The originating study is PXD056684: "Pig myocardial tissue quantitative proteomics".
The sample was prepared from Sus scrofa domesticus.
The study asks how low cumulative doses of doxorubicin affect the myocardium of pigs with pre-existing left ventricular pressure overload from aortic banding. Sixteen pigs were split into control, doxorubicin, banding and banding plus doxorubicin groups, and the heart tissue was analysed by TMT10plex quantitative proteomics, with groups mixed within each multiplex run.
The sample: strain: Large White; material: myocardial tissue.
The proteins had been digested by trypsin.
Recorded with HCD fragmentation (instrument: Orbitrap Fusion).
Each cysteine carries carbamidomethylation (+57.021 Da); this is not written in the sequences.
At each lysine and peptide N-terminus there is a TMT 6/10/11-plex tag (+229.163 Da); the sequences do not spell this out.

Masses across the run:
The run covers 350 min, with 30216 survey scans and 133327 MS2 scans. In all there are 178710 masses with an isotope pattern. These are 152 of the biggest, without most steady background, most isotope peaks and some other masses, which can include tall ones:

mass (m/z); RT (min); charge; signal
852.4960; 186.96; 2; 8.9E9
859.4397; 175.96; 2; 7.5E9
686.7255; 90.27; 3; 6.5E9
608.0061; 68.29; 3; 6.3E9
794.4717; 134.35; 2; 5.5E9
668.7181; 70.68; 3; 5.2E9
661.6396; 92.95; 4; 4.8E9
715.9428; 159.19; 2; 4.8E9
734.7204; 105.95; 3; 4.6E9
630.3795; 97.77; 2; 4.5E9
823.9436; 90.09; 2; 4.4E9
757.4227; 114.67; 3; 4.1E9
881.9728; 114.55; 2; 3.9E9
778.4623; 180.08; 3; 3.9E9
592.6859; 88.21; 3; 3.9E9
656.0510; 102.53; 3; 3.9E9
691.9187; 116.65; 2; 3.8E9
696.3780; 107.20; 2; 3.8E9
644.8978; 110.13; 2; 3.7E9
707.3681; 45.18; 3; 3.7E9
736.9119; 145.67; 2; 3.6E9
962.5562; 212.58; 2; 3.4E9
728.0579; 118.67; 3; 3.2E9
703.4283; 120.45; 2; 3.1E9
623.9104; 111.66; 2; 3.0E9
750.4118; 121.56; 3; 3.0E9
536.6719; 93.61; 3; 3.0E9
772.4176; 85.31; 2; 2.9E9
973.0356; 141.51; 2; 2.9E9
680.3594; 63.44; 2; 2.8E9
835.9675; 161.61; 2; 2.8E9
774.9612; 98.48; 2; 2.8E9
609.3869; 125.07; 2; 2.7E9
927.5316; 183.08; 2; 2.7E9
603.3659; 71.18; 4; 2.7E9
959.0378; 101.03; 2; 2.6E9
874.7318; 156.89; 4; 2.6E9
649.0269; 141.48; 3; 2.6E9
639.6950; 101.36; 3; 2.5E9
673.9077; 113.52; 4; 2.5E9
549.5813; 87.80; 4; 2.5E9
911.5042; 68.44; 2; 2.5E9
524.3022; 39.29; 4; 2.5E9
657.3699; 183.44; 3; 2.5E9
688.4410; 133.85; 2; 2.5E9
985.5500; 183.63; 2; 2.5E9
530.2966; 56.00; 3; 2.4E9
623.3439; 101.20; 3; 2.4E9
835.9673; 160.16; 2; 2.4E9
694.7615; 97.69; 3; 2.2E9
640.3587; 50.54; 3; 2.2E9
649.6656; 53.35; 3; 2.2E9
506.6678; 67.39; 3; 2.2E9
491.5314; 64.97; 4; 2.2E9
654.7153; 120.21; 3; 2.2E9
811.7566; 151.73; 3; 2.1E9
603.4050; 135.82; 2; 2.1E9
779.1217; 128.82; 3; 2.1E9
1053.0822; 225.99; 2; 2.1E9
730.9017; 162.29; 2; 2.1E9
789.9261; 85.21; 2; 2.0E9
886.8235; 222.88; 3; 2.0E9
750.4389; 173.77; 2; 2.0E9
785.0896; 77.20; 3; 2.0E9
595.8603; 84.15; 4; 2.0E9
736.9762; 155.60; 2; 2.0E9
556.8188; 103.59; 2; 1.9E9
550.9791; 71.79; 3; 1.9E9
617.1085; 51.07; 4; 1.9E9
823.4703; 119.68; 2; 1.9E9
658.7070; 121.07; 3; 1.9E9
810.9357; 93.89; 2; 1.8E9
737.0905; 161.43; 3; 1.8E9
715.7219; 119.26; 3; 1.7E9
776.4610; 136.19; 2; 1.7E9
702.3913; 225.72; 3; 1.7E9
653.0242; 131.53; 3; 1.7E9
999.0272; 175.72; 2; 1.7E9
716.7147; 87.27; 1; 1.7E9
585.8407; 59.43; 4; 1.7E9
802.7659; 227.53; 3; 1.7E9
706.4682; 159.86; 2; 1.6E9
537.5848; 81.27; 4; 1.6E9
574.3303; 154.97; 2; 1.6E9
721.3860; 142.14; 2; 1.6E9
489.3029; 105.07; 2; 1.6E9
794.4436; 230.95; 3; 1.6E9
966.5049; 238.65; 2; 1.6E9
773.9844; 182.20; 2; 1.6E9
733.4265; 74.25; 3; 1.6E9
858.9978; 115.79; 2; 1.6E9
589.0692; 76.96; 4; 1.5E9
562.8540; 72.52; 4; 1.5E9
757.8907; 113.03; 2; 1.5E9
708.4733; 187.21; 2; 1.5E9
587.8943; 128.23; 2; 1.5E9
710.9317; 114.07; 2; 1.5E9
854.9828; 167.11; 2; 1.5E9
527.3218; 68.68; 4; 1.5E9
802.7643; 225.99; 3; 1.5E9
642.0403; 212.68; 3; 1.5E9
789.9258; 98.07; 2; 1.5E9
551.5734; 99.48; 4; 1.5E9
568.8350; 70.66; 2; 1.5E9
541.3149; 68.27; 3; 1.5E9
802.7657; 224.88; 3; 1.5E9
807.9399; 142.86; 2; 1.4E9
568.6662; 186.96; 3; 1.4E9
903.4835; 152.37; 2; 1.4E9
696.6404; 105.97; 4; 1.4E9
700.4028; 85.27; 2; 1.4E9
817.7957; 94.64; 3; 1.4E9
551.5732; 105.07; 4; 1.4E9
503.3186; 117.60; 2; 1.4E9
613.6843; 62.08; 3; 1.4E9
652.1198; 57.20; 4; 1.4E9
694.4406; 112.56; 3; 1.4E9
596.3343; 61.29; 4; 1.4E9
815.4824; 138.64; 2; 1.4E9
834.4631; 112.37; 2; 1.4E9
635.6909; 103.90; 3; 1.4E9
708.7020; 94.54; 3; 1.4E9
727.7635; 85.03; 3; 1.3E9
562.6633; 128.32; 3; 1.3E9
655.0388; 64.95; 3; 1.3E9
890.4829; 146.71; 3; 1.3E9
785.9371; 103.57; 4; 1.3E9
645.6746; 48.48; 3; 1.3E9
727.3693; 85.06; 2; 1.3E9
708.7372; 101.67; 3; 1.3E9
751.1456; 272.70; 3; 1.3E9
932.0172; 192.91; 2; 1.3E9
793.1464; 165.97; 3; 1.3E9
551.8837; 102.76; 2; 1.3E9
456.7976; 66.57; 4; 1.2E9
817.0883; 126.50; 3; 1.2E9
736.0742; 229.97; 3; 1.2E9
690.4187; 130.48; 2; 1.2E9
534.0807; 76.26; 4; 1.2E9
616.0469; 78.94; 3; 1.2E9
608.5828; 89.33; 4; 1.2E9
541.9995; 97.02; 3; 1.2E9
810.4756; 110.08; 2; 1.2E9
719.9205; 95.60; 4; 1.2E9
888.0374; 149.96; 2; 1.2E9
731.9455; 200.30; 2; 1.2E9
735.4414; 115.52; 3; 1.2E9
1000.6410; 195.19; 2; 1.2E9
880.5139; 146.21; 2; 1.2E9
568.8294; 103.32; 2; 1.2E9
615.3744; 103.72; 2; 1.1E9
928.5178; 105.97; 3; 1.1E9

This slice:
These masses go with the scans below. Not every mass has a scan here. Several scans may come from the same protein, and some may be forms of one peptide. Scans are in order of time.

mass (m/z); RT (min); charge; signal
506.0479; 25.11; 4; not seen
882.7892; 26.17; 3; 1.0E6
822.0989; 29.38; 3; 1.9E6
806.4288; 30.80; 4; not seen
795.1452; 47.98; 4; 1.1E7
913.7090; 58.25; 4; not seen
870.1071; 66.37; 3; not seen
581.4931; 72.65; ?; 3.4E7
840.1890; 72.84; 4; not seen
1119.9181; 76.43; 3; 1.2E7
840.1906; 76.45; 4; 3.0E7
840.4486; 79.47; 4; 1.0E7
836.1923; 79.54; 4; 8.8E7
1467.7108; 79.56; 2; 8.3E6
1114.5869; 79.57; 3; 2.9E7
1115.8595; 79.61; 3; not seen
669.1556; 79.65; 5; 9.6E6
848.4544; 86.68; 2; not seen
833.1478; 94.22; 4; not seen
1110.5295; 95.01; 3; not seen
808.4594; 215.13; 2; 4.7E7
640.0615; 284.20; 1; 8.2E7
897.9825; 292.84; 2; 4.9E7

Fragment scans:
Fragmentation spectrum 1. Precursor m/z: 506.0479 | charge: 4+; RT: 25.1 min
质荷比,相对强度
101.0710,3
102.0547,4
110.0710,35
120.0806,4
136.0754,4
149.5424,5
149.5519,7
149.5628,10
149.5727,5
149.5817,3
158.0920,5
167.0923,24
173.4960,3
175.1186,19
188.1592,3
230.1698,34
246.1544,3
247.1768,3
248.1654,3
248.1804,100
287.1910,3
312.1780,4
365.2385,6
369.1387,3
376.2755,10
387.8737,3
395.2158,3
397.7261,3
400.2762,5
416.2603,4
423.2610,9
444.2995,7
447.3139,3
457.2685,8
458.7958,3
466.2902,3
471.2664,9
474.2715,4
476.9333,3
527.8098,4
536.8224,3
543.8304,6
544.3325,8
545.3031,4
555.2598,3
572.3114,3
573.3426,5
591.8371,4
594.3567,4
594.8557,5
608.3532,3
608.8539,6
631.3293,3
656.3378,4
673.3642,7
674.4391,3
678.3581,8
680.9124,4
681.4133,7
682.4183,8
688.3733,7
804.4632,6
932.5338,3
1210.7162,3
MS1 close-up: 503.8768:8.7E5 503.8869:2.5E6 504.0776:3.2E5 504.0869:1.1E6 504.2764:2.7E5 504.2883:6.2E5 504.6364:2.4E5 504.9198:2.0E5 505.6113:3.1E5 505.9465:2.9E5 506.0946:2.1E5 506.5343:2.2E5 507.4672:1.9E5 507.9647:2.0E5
Match: no confident match

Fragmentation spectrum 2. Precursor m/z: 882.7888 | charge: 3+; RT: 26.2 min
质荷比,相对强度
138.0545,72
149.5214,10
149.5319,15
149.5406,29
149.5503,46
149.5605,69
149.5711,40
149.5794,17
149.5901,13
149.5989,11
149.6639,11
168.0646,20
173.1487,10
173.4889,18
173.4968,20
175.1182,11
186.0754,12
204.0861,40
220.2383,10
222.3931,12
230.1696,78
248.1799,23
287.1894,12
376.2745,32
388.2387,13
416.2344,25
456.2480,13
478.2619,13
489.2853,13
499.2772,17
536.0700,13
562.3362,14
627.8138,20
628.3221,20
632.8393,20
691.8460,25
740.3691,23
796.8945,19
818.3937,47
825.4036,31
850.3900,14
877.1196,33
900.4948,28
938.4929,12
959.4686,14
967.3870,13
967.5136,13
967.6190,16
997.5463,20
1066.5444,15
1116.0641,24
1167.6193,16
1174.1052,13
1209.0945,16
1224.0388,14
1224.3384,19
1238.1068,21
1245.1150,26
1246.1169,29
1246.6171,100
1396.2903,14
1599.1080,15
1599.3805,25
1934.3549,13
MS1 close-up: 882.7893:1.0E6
Match: GETGPAGRP[Oxidation]GEAGPP[Oxidation]GPP[Oxidation]GPAGEK
Match confidence: very low, 35%
Protein: Alpha1 chain of type I collagen (COL1A1, A0A1S7J210), if the peptide is right
Peak identities: 376.2745 (y1), 562.3362 (y3), 900.4948 (y7), 997.5463 (y8), 499.2772 (y8^2), 1167.6193 (y10), 632.8393 (y11^2), 1116.0641 (y22^2), 287.1894 (b1), 416.2344 (b2), 478.2619 (b8^2), 627.8138 (b11^2), 691.8460 (b13^2), 740.3691 (b14^2), 796.8945 (b15^2), 825.4036 (b16^2), 938.4929 (b8-17), 388.2387 (a2), 489.2853 (a3), 877.1196 (precursor-17^3), 230.1696 (tag ion)

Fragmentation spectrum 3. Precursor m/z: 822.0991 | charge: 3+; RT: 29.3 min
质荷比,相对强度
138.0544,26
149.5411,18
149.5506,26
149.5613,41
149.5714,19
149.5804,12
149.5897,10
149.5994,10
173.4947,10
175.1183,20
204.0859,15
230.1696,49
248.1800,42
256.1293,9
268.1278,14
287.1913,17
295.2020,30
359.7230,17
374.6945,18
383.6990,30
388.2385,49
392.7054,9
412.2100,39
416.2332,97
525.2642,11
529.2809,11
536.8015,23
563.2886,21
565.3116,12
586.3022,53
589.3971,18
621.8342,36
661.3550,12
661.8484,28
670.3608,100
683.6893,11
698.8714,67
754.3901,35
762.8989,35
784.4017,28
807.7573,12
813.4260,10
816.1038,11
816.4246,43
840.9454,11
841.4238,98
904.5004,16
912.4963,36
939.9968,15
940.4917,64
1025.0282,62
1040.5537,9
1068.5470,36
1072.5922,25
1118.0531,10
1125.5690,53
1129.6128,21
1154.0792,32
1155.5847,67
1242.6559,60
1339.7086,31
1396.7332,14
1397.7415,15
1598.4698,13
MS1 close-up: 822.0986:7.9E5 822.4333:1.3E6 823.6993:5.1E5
Match: GEP[Oxidation]GPTGVQGPP[Oxidation]GPAGEEGKR
Match confidence: fairly high, 90%
Protein: Alpha1 chain of type I collagen (COL1A1, A0A1S7J210)
Peak identities: 175.1183 (y1), 589.3971 (y3), 295.2020 (y3^2), 359.7230 (y4^2), 904.5004 (y6), 1072.5922 (y8), 536.8015 (y8^2), 1129.6128 (y9), 565.3116 (y9^2), 1242.6559 (y10), 621.8342 (y10^2), 1339.7086 (y11), 670.3608 (y11^2), 1396.7332 (y12), 698.8714 (y12^2), 762.8989 (y13^2), 840.9454 (y15^2), 939.9968 (y17^2), 1025.0282 (y19^2), 683.6893 (y19^3), 287.1913 (b1), 416.2332 (b2), 529.2809 (b3), 586.3022 (b4), 784.4017 (b6), 841.4238 (b7), 940.4917 (b8), 1068.5470 (b9), 1125.5690 (b10), 661.3550 (y11-18^2), 661.8484 (y11-17^2), 754.3901 (y13-17^2), 388.2385 (a2), 813.4260 (a7), 912.4963 (a8), 1040.5537 (a9), 816.4246 (precursor-17^3), 256.1293 (internal-GPT), 268.1278 (internal-P[Oxidation]GP), 525.2642 (internal-P[Oxidation]GPTGV), 230.1696 (tag ion), 1397.7415 (y12+i)

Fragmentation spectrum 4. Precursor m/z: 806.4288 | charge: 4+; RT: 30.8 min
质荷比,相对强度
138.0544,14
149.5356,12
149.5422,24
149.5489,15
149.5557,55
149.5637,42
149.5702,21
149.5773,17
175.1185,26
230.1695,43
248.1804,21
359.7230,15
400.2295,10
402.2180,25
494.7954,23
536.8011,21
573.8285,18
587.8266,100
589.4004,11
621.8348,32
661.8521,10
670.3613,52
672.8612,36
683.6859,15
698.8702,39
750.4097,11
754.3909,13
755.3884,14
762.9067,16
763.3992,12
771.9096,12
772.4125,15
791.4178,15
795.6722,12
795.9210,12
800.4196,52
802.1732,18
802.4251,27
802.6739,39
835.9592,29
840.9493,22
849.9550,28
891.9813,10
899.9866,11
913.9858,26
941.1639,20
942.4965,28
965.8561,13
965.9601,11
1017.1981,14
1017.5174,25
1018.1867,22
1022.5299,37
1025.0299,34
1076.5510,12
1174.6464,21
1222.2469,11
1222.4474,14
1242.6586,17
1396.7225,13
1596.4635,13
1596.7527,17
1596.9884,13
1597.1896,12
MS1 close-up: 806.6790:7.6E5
Against scan 3, the neutral mass is about 758.41 Da heavier. The peaks in common include that scan's y10, y10^2, y11^2, y12^2, y13^2, y15^2, y19^2 and y19^3. Moved by the same mass: that scan's b2 to 1174.6464 (b8 here).
Match: GDTGAKGEP[Oxidation]GPTGVQGPP[Oxidation]GPAGEEGKR
Match confidence: medium, 70%
Protein: Alpha1 chain of type I collagen (COL1A1, A0A1S7J210), if the peptide is right
Peak identities: 175.1185 (y1), 589.4004 (y3), 359.7230 (y4^2), 536.8011 (y8^2), 1242.6586 (y10), 621.8348 (y10^2), 670.3613 (y11^2), 698.8702 (y12^2), 762.9067 (y13^2), 840.9493 (y15^2), 1025.0299 (y19^2), 683.6859 (y19^3), 941.1639 (y25^3), 402.2180 (b2), 494.7954 (b6^2), 1174.6464 (b8), 587.8266 (b8^2), 672.8612 (b10^2), 771.9096 (b12^2), 800.4196 (b13^2), 849.9550 (b14^2), 913.9858 (b15^2), 942.4965 (b16^2), 661.8521 (y11-17^2), 754.3909 (y13-17^2), 763.3992 (b12-17^2), 791.4178 (b13-18^2), 802.1732 (precursor-17^4), 230.1695 (tag ion), 772.4125 (b12^2+i), 802.4251 (precursor-17^4+i), 802.6739 (precursor-17^4+2i)

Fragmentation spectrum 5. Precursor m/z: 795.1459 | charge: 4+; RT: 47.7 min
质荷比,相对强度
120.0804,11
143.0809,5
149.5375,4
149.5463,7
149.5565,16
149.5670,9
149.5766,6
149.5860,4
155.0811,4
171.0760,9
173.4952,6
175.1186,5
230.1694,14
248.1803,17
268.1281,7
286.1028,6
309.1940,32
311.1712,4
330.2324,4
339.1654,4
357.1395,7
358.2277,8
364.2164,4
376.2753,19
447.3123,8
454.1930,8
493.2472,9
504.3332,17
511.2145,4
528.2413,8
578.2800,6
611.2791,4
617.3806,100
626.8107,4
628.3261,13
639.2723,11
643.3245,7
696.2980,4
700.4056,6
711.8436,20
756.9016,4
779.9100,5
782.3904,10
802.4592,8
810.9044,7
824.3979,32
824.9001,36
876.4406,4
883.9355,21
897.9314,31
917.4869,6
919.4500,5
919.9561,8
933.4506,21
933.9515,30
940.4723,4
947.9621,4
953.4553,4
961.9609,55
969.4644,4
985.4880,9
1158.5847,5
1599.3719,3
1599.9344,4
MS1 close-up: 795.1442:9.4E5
Match: GAP[Oxidation]GDRGEP[Oxidation]GPP[Oxidation]GPAGFAGPP[Oxidation]GADGQP[Oxidation]GAK
Match confidence: medium, 70%
Protein: Alpha1 chain of type I collagen (COL1A1, A0A1S7J210), if the peptide is right
Peak identities: 376.2753 (y1), 447.3123 (y2), 504.3332 (y3), 617.3806 (y4), 309.1940 (y4^2), 802.4592 (y6), 917.4869 (y7), 1158.5847 (y10), 628.3261 (y11^2), 358.2277 (b2), 643.3245 (b5), 985.4880 (b8), 493.2472 (b8^2), 578.2800 (b10^2), 626.8107 (b11^2), 711.8436 (b13^2), 824.3979 (b16^2), 897.9314 (b17^2), 933.4506 (b18^2), 961.9609 (b19^2), 782.3904 (b6-17), 953.4553 (b19-17^2), 330.2324 (a2), 143.0809 (internal-P[Oxidation]G-28), 155.0811 (internal-GP), 171.0760 (internal-P[Oxidation]G), 268.1281 (internal-P[Oxidation]GP), 286.1028 (internal-P[Oxidation]GD), 339.1654 (internal-P[Oxidation]GPA), 357.1395 (internal-AP[Oxidation]GD), 454.1930 (internal-PP[Oxidation]GAD), 511.2145 (internal-PP[Oxidation]GADG), 120.0804 (F immonium), 230.1694 (tag ion), 824.9001 (b16^2+i), 933.9515 (b18^2+i)

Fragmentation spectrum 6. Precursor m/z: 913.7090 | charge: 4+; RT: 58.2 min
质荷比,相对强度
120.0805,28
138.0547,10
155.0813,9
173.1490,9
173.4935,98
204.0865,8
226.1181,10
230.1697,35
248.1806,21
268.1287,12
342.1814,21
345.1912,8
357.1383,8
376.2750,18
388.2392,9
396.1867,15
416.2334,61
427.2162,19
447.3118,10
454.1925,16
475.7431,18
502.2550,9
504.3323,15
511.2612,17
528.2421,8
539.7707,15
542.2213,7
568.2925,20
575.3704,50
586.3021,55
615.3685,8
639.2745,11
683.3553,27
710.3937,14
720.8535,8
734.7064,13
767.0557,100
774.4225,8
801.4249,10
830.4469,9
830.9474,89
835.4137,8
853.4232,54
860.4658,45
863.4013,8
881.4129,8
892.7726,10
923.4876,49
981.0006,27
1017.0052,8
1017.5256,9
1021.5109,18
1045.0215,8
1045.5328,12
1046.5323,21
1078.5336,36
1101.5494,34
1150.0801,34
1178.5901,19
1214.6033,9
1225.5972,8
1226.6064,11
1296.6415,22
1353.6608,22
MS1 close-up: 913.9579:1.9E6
Match: GEP[Oxidation]GPP[Oxidation]GPAGFAGP[Oxidation]P[Oxidation]GADGQP[Oxidation]GAKGEP[Oxidation]GDAGAK
Match confidence: low, 40%
Protein: Alpha1 chain of type I collagen (COL1A1, A0A1S7J210), if the peptide is right
Peak identities: 376.2750 (y1), 447.3118 (y2), 504.3323 (y3), 575.3704 (y4), 860.4658 (y7), 1046.5323 (y9), 1150.0801 (y20^2), 767.0557 (y20^3), 1178.5901 (y21^2), 416.2334 (b2), 586.3021 (b4), 683.3553 (b5), 853.4232 (b7), 1021.5109 (b9), 1078.5336 (b10), 1225.5972 (b11), 1296.6415 (b12), 1353.6608 (b13), 568.2925 (b4-18), 835.4137 (b7-18), 388.2392 (a2), 155.0813 (internal-GP), 226.1181 (internal-GPA), 268.1287 (internal-P[Oxidation]GP), 357.1383 (internal-P[Oxidation]GAD), 396.1867 (internal-P[Oxidation]GPAG), 542.2213 (internal-P[Oxidation]GADGQ), 615.3685 (internal-AKGE), 120.0805 (F immonium), 230.1697 (tag ion), 1226.6064 (b11+i)

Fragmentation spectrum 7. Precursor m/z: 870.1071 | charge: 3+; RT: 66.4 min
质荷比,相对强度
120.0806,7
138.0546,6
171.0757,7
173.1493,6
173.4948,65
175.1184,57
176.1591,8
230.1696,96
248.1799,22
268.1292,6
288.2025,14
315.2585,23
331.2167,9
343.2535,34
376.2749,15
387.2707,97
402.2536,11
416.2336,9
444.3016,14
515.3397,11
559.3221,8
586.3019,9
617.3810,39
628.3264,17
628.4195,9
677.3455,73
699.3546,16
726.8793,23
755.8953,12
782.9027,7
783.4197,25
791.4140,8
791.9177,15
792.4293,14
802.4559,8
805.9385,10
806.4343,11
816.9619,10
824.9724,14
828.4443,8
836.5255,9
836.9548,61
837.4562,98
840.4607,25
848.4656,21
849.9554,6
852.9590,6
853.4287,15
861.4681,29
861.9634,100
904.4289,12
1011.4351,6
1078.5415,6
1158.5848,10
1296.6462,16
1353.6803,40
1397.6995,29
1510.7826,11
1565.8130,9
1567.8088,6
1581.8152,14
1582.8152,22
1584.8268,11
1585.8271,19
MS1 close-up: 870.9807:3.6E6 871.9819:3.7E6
Match: GEP[Oxidation]GP[Oxidation]PGPAGFAGPP[Oxidation]GADGQP[Oxidation]GAK
Match confidence: very low, 20%
Runners-up: GEP[Oxidation]GPP[Oxidation]GPAGFAGPP[Oxidation]GADGQP[Oxidation]GAK, very low, 15%
Protein: Alpha1 chain of type I collagen (COL1A1, A0A1S7J210), if the peptide is right
Peak identities under the best match: 376.2749 (y1), 617.3810 (y4), 802.4559 (y6), 1158.5848 (y10), 628.3264 (y11^2), 416.2336 (b2), 586.3019 (b4), 699.3546 (b5), 853.4287 (b7), 1078.5415 (b10), 1296.6462 (b12), 1353.6803 (b13), 120.0806 (F immonium), 230.1696 (tag ion)

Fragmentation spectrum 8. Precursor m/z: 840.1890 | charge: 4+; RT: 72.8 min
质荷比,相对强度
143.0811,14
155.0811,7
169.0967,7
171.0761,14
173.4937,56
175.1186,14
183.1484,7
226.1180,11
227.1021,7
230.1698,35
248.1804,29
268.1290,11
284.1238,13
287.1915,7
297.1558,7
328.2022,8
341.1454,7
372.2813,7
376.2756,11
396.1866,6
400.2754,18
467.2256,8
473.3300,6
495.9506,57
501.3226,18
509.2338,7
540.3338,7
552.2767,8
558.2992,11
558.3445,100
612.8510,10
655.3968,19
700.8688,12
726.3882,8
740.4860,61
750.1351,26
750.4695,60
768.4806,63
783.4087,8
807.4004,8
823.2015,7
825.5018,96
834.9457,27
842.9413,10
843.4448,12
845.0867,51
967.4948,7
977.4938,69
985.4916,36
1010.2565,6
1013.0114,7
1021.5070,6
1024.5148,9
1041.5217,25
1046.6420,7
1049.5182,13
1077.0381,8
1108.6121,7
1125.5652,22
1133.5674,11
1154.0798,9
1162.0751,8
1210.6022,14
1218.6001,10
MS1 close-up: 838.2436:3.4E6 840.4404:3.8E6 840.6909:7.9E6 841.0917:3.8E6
Match: GLTGPIGP[Oxidation]P[Oxidation]GPAGAP[Oxidation]GDKGETGPSGPAGPTGAR
Match confidence: low, 55%
Runners-up: GLTGPIGPP[Oxidation]GP[Oxidation]AGAP[Oxidation]GDKGETGPSGPAGPTGAR, very low, 15%
Protein: Alpha1 chain of type I collagen (COL1A1, A0A1S7J210), if the peptide is right
Peak identities under the best match: 175.1186 (y1), 558.2992 (y6), 726.3882 (y8), 783.4087 (y9), 967.4948 (y11), 1024.5148 (y12), 1125.5652 (y13), 834.9457 (y16^2), 977.4938 (y19^2), 1013.0114 (y20^2), 1041.5217 (y21^2), 1077.0381 (y22^2), 1154.0798 (y24^2), 1210.6022 (y25^2), 807.4004 (y25^3), 845.0867 (y26^3), 287.1915 (b1), 400.2754 (b2), 501.3226 (b3), 558.3445 (b4), 655.3968 (b5), 768.4806 (b6), 825.5018 (b7), 1108.6121 (b10), 540.3338 (b4-18), 750.4695 (b6-18), 372.2813 (a2), 473.3300 (a3), 740.4860 (a6), 143.0811 (internal-GP[Oxidation]-28), 155.0811 (internal-GP), 169.0967 (internal-PA), 171.0761 (internal-GP[Oxidation]), 226.1180 (internal-GPA), 227.1021 (internal-P[Oxidation]P[Oxidation]), 268.1290 (internal-P[Oxidation]GP), 284.1238 (internal-GP[Oxidation]P[Oxidation]), 297.1558 (internal-PAGA), 341.1454 (internal-GP[Oxidation]P[Oxidation]G), 396.1866 (internal-P[Oxidation]GPAG), 467.2256 (internal-P[Oxidation]GPAGA), 509.2338 (internal-P[Oxidation]P[Oxidation]GPAG), 230.1698 (tag ion)

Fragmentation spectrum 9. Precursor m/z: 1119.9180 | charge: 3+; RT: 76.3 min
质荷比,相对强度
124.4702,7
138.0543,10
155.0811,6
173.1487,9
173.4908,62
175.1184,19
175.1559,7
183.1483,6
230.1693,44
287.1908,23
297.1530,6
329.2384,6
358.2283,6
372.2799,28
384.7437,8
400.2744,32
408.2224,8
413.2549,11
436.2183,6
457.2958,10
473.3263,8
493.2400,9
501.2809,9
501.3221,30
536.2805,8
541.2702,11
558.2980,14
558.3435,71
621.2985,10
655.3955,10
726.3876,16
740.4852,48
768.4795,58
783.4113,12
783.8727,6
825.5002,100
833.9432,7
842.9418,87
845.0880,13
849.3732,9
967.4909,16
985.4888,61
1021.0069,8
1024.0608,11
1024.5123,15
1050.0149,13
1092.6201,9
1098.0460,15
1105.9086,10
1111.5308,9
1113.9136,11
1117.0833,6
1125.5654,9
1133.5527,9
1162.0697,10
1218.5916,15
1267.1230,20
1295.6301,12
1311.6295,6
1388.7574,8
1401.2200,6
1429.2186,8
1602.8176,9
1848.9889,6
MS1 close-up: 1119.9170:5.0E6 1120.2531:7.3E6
Match: GLTGPIGPP[Oxidation]GP[Oxidation]AGAP[Oxidation]GDKGETGPSGPAGPTGAR
Match confidence: medium, 65%
Protein: Alpha1 chain of type I collagen (COL1A1, A0A1S7J210), if the peptide is right
Peak identities: 175.1184 (y1), 501.2809 (y5), 558.2980 (y6), 726.3876 (y8), 783.4113 (y9), 967.4909 (y11), 1024.5123 (y12), 1125.5654 (y13), 1311.6295 (y15), 1133.5527 (y23^2), 1162.0697 (y24^2), 1218.5916 (y25^2), 1267.1230 (y26^2), 1295.6301 (y27^2), 287.1908 (b1), 400.2744 (b2), 501.3221 (b3), 558.3435 (b4), 655.3955 (b5), 768.4795 (b6), 825.5002 (b7), 1092.6201 (b10), 1024.0608 (b18^2), 1117.0833 (b20^2), 541.2702 (y6-17), 372.2799 (a2), 473.3263 (a3), 740.4852 (a6), 1113.9136 (precursor-18^3), 155.0811 (internal-GP), 230.1693 (tag ion)

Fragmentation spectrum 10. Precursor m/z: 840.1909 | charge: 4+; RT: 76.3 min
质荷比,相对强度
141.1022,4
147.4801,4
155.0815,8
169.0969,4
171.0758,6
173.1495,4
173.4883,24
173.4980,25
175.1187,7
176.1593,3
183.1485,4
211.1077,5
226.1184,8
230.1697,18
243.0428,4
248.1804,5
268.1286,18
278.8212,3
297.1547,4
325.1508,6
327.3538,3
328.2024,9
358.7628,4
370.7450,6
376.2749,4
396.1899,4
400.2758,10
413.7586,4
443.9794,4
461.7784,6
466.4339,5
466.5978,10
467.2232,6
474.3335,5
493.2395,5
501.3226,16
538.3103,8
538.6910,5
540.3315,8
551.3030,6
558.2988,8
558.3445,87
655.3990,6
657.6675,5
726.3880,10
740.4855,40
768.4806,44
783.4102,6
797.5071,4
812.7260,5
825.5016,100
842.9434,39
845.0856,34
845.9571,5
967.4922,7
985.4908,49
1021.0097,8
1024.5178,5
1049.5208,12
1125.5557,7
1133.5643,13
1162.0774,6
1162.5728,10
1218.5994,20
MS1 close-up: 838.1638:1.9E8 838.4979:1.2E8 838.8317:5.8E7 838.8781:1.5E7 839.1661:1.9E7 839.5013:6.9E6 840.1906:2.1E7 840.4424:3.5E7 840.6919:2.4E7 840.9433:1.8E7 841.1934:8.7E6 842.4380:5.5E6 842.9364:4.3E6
Match: not identified

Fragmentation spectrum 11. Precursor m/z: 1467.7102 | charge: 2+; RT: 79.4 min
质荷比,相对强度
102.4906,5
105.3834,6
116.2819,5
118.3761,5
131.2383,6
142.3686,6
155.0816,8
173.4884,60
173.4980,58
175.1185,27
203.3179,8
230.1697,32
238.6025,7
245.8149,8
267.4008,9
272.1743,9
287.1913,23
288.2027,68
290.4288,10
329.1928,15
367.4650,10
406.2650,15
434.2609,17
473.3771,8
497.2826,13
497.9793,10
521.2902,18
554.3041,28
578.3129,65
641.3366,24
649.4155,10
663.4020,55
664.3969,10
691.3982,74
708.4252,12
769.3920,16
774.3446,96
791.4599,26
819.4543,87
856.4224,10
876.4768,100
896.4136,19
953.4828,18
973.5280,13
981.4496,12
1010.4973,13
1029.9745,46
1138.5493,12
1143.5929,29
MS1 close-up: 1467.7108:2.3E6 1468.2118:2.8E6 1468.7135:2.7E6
Match: GFSGLQGPP[Oxidation]GPP[Oxidation]GSP[Oxidation]GEQGPSGASGPAGPR
Match confidence: medium, 65%
Runners-up: GFSGLQGPP[Oxidation]GP[Oxidation]P[Oxidation]GSPGEQGPSGASGPAGPR, very low, 5%
Protein: Alpha1 chain of type I collagen (COL1A1, A0A1S7J210), if the peptide is right
Peak identities under the best match: 175.1185 (y1), 272.1743 (y2), 329.1928 (y3), 497.2826 (y5), 554.3041 (y6), 641.3366 (y7), 769.3920 (y9), 856.4224 (y10), 953.4828 (y11), 1010.4973 (y12), 1138.5493 (y13), 896.4136 (y20^2), 981.4496 (y22^2), 1029.9745 (y23^2), 287.1913 (b1), 434.2609 (b2), 521.2902 (b3), 578.3129 (b4), 691.3982 (b5), 819.4543 (b6), 876.4768 (b7), 973.5280 (b8), 1143.5929 (b10), 406.2650 (a2), 663.4020 (a5), 791.4599 (a6), 155.0816 (internal-GP), 230.1697 (tag ion)

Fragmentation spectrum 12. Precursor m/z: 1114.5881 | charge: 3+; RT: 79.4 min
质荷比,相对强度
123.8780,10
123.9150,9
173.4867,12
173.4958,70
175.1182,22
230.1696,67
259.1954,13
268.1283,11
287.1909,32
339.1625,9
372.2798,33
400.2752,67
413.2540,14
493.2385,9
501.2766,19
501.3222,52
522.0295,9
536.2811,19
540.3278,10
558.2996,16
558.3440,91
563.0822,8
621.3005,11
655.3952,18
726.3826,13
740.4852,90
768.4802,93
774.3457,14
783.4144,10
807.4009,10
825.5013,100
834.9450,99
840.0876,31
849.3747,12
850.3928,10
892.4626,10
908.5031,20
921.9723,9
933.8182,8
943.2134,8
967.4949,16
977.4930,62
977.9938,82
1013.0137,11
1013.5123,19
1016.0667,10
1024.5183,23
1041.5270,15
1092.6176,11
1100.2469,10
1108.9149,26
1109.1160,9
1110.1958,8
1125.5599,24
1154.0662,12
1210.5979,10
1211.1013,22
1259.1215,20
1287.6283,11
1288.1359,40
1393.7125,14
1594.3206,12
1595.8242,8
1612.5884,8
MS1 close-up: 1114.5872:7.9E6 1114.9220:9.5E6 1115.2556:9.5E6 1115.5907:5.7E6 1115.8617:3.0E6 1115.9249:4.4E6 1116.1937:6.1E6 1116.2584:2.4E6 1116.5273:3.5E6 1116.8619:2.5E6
Match: GLTGPIGPP[Oxidation]GPAGAP[Oxidation]GDKGETGPSGPAGPTGAR
Match confidence: medium, 70%
Protein: Alpha1 chain of type I collagen (COL1A1, A0A1S7J210), if the peptide is right
Peak identities: 175.1182 (y1), 501.2766 (y5), 558.2996 (y6), 726.3826 (y8), 783.4144 (y9), 967.4949 (y11), 1024.5183 (y12), 1125.5599 (y13), 834.9450 (y16^2), 892.4626 (y17^2), 977.4930 (y19^2), 1013.0137 (y20^2), 1041.5270 (y21^2), 1154.0662 (y24^2), 1210.5979 (y25^2), 1259.1215 (y26^2), 1287.6283 (y27^2), 287.1909 (b1), 400.2752 (b2), 501.3222 (b3), 558.3440 (b4), 655.3952 (b5), 768.4802 (b6), 825.5013 (b7), 1092.6176 (b10), 1016.0667 (b18^2), 540.3278 (b4-18), 259.1954 (a1), 372.2798 (a2), 740.4852 (a6), 1108.9149 (precursor-17^3), 268.1283 (internal-GPP[Oxidation]), 339.1625 (internal-P[Oxidation]GPA), 493.2385 (internal-PP[Oxidation]GPAG), 230.1696 (tag ion), 977.9938 (y19^2+i), 1013.5123 (y20^2+i), 1211.1013 (y25^2+i)

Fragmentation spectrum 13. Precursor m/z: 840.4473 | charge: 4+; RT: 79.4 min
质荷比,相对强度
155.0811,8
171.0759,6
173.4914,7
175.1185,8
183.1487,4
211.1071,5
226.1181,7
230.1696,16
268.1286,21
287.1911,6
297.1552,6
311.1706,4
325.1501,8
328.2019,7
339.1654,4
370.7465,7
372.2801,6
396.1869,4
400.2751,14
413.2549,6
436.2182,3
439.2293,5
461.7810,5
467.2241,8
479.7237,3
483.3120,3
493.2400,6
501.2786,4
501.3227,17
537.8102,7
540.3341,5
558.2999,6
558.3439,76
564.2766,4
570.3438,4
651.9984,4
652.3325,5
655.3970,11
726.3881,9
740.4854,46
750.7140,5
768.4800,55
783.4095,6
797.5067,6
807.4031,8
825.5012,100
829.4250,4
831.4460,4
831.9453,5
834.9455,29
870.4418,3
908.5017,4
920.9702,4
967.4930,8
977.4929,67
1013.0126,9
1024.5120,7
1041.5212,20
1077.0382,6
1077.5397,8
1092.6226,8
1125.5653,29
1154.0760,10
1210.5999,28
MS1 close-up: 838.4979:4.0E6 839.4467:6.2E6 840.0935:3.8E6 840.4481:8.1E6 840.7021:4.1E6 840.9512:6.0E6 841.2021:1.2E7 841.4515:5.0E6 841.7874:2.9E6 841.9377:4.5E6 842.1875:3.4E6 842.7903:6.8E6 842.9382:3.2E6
Match: no confident match

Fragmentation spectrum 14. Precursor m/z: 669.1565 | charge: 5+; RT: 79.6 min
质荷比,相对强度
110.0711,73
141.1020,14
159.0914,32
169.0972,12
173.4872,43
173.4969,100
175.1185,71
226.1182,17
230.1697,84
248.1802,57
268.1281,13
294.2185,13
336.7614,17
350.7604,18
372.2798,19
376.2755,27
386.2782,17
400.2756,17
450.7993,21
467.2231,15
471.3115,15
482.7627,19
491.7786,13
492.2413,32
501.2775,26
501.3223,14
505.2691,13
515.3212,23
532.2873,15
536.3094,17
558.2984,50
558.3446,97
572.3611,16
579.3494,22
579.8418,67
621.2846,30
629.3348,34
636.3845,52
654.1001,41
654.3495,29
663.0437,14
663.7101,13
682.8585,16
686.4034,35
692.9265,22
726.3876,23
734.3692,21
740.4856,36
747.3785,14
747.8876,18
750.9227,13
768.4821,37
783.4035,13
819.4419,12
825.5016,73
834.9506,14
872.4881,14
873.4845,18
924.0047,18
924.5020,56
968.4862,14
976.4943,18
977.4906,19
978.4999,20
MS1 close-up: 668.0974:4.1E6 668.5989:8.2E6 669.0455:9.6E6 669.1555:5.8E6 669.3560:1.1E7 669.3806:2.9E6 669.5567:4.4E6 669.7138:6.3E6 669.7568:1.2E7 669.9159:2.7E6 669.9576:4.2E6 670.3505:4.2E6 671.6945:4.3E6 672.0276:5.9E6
Match: GLTGPIGPP[Oxidation]GPAGAP[Oxidation]GDKGETGPSGPAGPTGAR
Match confidence: very low, 35%
Protein: Alpha1 chain of type I collagen (COL1A1, A0A1S7J210), if the peptide is right
Peak identities: 175.1185 (y1), 501.2775 (y5), 558.2984 (y6), 629.3348 (y7), 726.3876 (y8), 783.4035 (y9), 834.9506 (y16^2), 977.4906 (y19^2), 400.2756 (b2), 501.3223 (b3), 558.3446 (b4), 768.4821 (b6), 825.5016 (b7), 968.4862 (y19-18^2), 372.2798 (a2), 740.4856 (a6), 226.1182 (internal-GPA), 268.1281 (internal-GPP[Oxidation]), 467.2231 (internal-P[Oxidation]GPAGA), 230.1697 (tag ion)

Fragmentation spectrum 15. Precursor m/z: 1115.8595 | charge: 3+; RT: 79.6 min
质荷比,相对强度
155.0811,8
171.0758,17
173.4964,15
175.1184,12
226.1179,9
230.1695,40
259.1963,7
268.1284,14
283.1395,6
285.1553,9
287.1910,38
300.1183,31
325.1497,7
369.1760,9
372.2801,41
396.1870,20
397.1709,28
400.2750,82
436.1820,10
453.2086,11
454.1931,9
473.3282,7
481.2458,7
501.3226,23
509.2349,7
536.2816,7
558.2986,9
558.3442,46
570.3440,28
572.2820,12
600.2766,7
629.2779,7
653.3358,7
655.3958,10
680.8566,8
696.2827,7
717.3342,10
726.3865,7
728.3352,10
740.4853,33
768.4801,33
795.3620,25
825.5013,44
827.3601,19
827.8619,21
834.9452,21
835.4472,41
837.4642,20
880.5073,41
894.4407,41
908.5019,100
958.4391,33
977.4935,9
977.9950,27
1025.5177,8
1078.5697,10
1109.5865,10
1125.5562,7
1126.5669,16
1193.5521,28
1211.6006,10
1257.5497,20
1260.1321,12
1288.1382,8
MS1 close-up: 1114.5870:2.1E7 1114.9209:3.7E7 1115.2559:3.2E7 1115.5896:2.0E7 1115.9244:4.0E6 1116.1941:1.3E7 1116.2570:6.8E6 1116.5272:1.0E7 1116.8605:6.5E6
Match: GLP[Oxidation]GPP[Oxidation]GAP[Oxidation]GPQGFQGPP[Oxidation]GEP[Oxidation]GEP[Oxidation]GASGPM[Oxidation]GPR
Match confidence: very low, 35%
Protein: Alpha1 chain of type I collagen (COL1A1, A0A1S7J210), if the peptide is right
Peak identities: 175.1184 (y1), 717.3342 (y7), 958.4391 (y10), 1257.5497 (y13), 629.2779 (y13^2), 827.3601 (y17^2), 287.1910 (b1), 400.2750 (b2), 570.3440 (b4), 837.4642 (b7), 908.5019 (b8), 1078.5697 (b10), 653.3358 (y7-64), 894.4407 (y10-64), 1193.5521 (y13-64), 795.3620 (y17-64^2), 259.1963 (a1), 372.2801 (a2), 880.5073 (a8), 268.1284 (internal-P[Oxidation]GP), 283.1395 (internal-GPQ), 300.1183 (internal-P[Oxidation]GE), 325.1497 (internal-GPP[Oxidation]G), 396.1870 (internal-P[Oxidation]GPQ), 397.1709 (internal-PP[Oxidation]GE), 453.2086 (internal-P[Oxidation]GPQG), 509.2349 (internal-P[Oxidation]GPP[Oxidation]GA), 600.2766 (internal-P[Oxidation]GPQGF), 230.1695 (tag ion), 827.8619 (y17^2+i)

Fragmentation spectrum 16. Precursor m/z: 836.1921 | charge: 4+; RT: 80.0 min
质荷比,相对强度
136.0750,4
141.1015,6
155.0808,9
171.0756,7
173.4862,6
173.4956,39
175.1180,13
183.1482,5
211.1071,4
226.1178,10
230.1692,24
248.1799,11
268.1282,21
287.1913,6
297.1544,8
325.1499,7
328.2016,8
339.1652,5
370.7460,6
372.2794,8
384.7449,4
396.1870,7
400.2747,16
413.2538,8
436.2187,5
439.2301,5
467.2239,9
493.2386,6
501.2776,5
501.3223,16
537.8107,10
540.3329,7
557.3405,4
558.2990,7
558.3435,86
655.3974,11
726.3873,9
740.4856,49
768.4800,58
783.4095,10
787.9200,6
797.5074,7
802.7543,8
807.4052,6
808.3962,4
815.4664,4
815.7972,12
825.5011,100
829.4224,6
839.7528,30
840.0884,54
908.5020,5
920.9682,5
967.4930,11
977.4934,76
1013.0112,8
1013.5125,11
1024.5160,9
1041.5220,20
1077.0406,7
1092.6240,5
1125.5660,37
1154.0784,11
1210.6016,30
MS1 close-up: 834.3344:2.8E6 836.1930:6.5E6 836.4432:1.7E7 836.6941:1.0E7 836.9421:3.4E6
Match: GDAGAPGAPGSQGAPGLQGMPGERGAAGLPGPK
Match confidence: very low, 35%
Runners-up: FQTFAGNMNADSVM[Oxidation]HHKLLHSVRAR, very low, 10%
Protein: Alpha1 chain of type I collagen (COL1A1, A0A1S7J210), if the peptide is right
Peak identities under the best match: 740.4856 (y5), 370.7460 (y5^2), 797.5074 (y6), 287.1913 (b1), 230.1692 (tag ion)

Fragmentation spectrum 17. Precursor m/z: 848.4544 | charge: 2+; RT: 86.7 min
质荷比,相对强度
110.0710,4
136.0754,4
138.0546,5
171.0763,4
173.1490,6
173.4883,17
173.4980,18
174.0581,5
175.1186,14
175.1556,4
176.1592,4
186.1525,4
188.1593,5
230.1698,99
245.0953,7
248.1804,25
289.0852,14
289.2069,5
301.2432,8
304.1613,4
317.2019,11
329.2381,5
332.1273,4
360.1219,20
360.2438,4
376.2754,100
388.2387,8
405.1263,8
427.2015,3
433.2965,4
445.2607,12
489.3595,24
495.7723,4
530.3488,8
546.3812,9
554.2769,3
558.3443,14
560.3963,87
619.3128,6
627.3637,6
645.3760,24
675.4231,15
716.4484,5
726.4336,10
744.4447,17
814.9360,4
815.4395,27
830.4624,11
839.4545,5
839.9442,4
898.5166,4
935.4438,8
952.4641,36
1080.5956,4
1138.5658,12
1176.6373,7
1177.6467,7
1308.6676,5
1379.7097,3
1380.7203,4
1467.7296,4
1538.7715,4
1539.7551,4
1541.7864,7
Match: SAGISVPGPMGPSGPR
Match confidence: high, 99%
Protein: Alpha1 chain of type I collagen (COL1A1, A0A1S7J210)
Peak identities: 175.1186 (y1), 952.4641 (y10), 1138.5658 (y12), 1308.6676 (y14), 1379.7097 (y15), 317.2019 (b1), 388.2387 (b2), 445.2607 (b3), 558.3443 (b4), 645.3760 (b5), 744.4447 (b6), 898.5166 (b8), 935.4438 (y10-17), 627.3637 (b5-18), 726.4336 (b6-18), 289.2069 (a1), 360.2438 (a2), 530.3488 (a4), 716.4484 (a6), 839.4545 (precursor-18^2), 839.9442 (precursor-17^2), 230.1698 (tag ion), 1380.7203 (y15+i)

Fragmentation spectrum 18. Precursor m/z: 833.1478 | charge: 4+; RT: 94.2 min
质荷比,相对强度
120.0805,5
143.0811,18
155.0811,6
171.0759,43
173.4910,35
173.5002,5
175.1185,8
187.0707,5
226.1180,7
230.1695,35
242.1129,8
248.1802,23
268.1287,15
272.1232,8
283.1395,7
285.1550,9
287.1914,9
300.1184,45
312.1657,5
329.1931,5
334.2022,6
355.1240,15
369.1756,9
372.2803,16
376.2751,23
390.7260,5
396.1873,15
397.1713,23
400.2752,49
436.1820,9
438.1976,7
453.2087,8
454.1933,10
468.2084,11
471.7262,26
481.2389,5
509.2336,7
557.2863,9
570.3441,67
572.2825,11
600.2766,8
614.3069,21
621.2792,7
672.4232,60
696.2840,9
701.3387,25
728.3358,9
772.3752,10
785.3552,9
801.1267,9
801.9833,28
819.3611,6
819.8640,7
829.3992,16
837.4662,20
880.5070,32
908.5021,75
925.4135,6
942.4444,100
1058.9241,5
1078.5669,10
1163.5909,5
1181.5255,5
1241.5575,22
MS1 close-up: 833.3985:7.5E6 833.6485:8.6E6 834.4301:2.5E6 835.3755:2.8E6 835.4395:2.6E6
Match: GLP[Oxidation]GPP[Oxidation]GAP[Oxidation]GPQGFQGPP[Oxidation]GEP[Oxidation]GEP[Oxidation]GASGPMGPR
Match confidence: medium, 70%
Protein: Alpha1 chain of type I collagen (COL1A1, A0A1S7J210), if the peptide is right
Peak identities: 175.1185 (y1), 329.1931 (y3), 557.2863 (y5), 614.3069 (y6), 701.3387 (y7), 772.3752 (y8), 829.3992 (y9), 942.4444 (y10), 471.7262 (y10^2), 1241.5575 (y13), 621.2792 (y13^2), 819.3611 (y17^2), 287.1914 (b1), 400.2752 (b2), 570.3441 (b4), 837.4662 (b7), 908.5021 (b8), 1078.5669 (b10), 312.1657 (y3-17), 925.4135 (y10-17), 372.2803 (a2), 880.5070 (a8), 143.0811 (internal-P[Oxidation]G-28), 155.0811 (internal-GP), 171.0759 (internal-P[Oxidation]G), 187.0707 (internal-GE), 226.1180 (internal-PQ), 242.1129 (internal-P[Oxidation]GA), 268.1287 (internal-P[Oxidation]GP), 283.1395 (internal-GPQ), 300.1184 (internal-P[Oxidation]GE), 396.1873 (internal-P[Oxidation]GPQ), 397.1713 (internal-PP[Oxidation]GE), 438.1976 (internal-P[Oxidation]GPP[Oxidation]G), 453.2087 (internal-P[Oxidation]GPQG), 509.2336 (internal-P[Oxidation]GPP[Oxidation]GA), 600.2766 (internal-P[Oxidation]GPQGF), 120.0805 (F immonium), 230.1695 (tag ion), 819.8640 (y17^2+i)

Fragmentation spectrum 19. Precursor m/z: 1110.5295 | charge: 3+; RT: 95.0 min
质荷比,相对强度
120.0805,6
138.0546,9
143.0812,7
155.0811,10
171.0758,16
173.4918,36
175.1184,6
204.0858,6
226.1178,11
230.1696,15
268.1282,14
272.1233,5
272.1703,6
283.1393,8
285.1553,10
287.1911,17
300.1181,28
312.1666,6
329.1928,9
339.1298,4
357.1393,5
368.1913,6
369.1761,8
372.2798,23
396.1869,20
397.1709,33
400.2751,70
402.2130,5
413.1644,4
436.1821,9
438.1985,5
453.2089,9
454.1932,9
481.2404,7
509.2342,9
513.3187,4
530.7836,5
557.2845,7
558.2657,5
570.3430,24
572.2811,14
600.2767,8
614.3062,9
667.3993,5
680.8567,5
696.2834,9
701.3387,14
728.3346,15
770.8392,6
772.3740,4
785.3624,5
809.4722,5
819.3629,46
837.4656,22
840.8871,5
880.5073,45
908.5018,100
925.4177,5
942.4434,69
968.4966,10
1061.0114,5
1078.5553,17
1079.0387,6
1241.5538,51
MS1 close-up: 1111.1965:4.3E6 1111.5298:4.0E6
Match: GLP[Oxidation]GPP[Oxidation]GAP[Oxidation]GPQGFQGPP[Oxidation]GEP[Oxidation]GEP[Oxidation]GASGPMGPR
Match confidence: medium, 70%
Protein: Alpha1 chain of type I collagen (COL1A1, A0A1S7J210), if the peptide is right
Peak identities: 175.1184 (y1), 272.1703 (y2), 329.1928 (y3), 557.2845 (y5), 614.3062 (y6), 701.3387 (y7), 772.3740 (y8), 942.4434 (y10), 1241.5538 (y13), 770.8392 (y16^2), 819.3629 (y17^2), 287.1911 (b1), 400.2751 (b2), 513.3187 (b3), 570.3430 (b4), 667.3993 (b5), 837.4656 (b7), 908.5018 (b8), 312.1666 (y3-17), 925.4177 (y10-17), 372.2798 (a2), 809.4722 (a7), 880.5073 (a8), 143.0812 (internal-P[Oxidation]G-28), 155.0811 (internal-GP), 171.0758 (internal-P[Oxidation]G), 226.1178 (internal-PQ), 268.1282 (internal-P[Oxidation]GP), 283.1393 (internal-GPQ), 300.1181 (internal-P[Oxidation]GE), 357.1393 (internal-GEP[Oxidation]G), 396.1869 (internal-P[Oxidation]GPQ), 397.1709 (internal-PP[Oxidation]GE), 413.1644 (internal-P[Oxidation]GEP[Oxidation]), 438.1985 (internal-P[Oxidation]GPP[Oxidation]G), 453.2089 (internal-P[Oxidation]GPQG), 509.2342 (internal-P[Oxidation]GPP[Oxidation]GA), 558.2657 (internal-PQGFQ), 600.2767 (internal-P[Oxidation]GPQGF), 120.0805 (F immonium), 230.1696 (tag ion)

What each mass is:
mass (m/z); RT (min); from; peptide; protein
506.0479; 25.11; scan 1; not assigned; -
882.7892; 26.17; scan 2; GETGPAGRP[Oxidation]GEAGPP[Oxidation]GPP[Oxidation]GPAGEK (only a guess); COL1A1, if the peptide is right
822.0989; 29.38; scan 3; GEP[Oxidation]GPTGVQGPP[Oxidation]GPAGEEGKR; COL1A1
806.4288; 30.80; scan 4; GDTGAKGEP[Oxidation]GPTGVQGPP[Oxidation]GPAGEEGKR (uncertain); COL1A1, if the peptide is right
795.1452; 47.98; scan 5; GAP[Oxidation]GDRGEP[Oxidation]GPP[Oxidation]GPAGFAGPP[Oxidation]GADGQP[Oxidation]GAK (uncertain); COL1A1, if the peptide is right
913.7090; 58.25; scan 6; GEP[Oxidation]GPP[Oxidation]GPAGFAGP[Oxidation]P[Oxidation]GADGQP[Oxidation]GAKGEP[Oxidation]GDAGAK (only a guess); COL1A1, if the peptide is right
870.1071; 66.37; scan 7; GEP[Oxidation]GP[Oxidation]PGPAGFAGPP[Oxidation]GADGQP[Oxidation]GAK (only a guess); COL1A1, if the peptide is right
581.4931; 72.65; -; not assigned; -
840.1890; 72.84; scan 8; GLTGPIGP[Oxidation]P[Oxidation]GPAGAP[Oxidation]GDKGETGPSGPAGPTGAR (uncertain); COL1A1, if the peptide is right
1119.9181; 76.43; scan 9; GLTGPIGPP[Oxidation]GP[Oxidation]AGAP[Oxidation]GDKGETGPSGPAGPTGAR (uncertain); COL1A1, if the peptide is right
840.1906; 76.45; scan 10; not assigned; -
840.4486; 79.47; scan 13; not assigned; -
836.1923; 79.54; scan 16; GDAGAPGAPGSQGAPGLQGMPGERGAAGLPGPK (only a guess); COL1A1, if the peptide is right
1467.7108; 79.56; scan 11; GFSGLQGPP[Oxidation]GPP[Oxidation]GSP[Oxidation]GEQGPSGASGPAGPR (uncertain); COL1A1, if the peptide is right
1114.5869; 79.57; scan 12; GLTGPIGPP[Oxidation]GPAGAP[Oxidation]GDKGETGPSGPAGPTGAR (uncertain); COL1A1, if the peptide is right
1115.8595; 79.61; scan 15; GLP[Oxidation]GPP[Oxidation]GAP[Oxidation]GPQGFQGPP[Oxidation]GEP[Oxidation]GEP[Oxidation]GASGPM[Oxidation]GPR (only a guess); COL1A1, if the peptide is right
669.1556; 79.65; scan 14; GLTGPIGPP[Oxidation]GPAGAP[Oxidation]GDKGETGPSGPAGPTGAR (only a guess); COL1A1, if the peptide is right
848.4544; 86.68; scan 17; SAGISVPGPMGPSGPR; COL1A1
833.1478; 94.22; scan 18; GLP[Oxidation]GPP[Oxidation]GAP[Oxidation]GPQGFQGPP[Oxidation]GEP[Oxidation]GEP[Oxidation]GASGPMGPR (uncertain); COL1A1, if the peptide is right
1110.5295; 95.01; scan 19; GLP[Oxidation]GPP[Oxidation]GAP[Oxidation]GPQGFQGPP[Oxidation]GEP[Oxidation]GEP[Oxidation]GASGPMGPR (uncertain); COL1A1, if the peptide is right
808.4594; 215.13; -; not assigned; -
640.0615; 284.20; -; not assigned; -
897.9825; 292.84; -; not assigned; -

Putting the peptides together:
- Scans 3 and 17: 2 peptides of Alpha1 chain of type I collagen (COL1A1, A0A1S7J210). These scans cover residues 174-189 and 451-471 of its 1466 residues. Scans 2, 4, 5, 6, 7, 8, 9, 11, 12, 14, 15, 16, 18 and 19 may belong here too.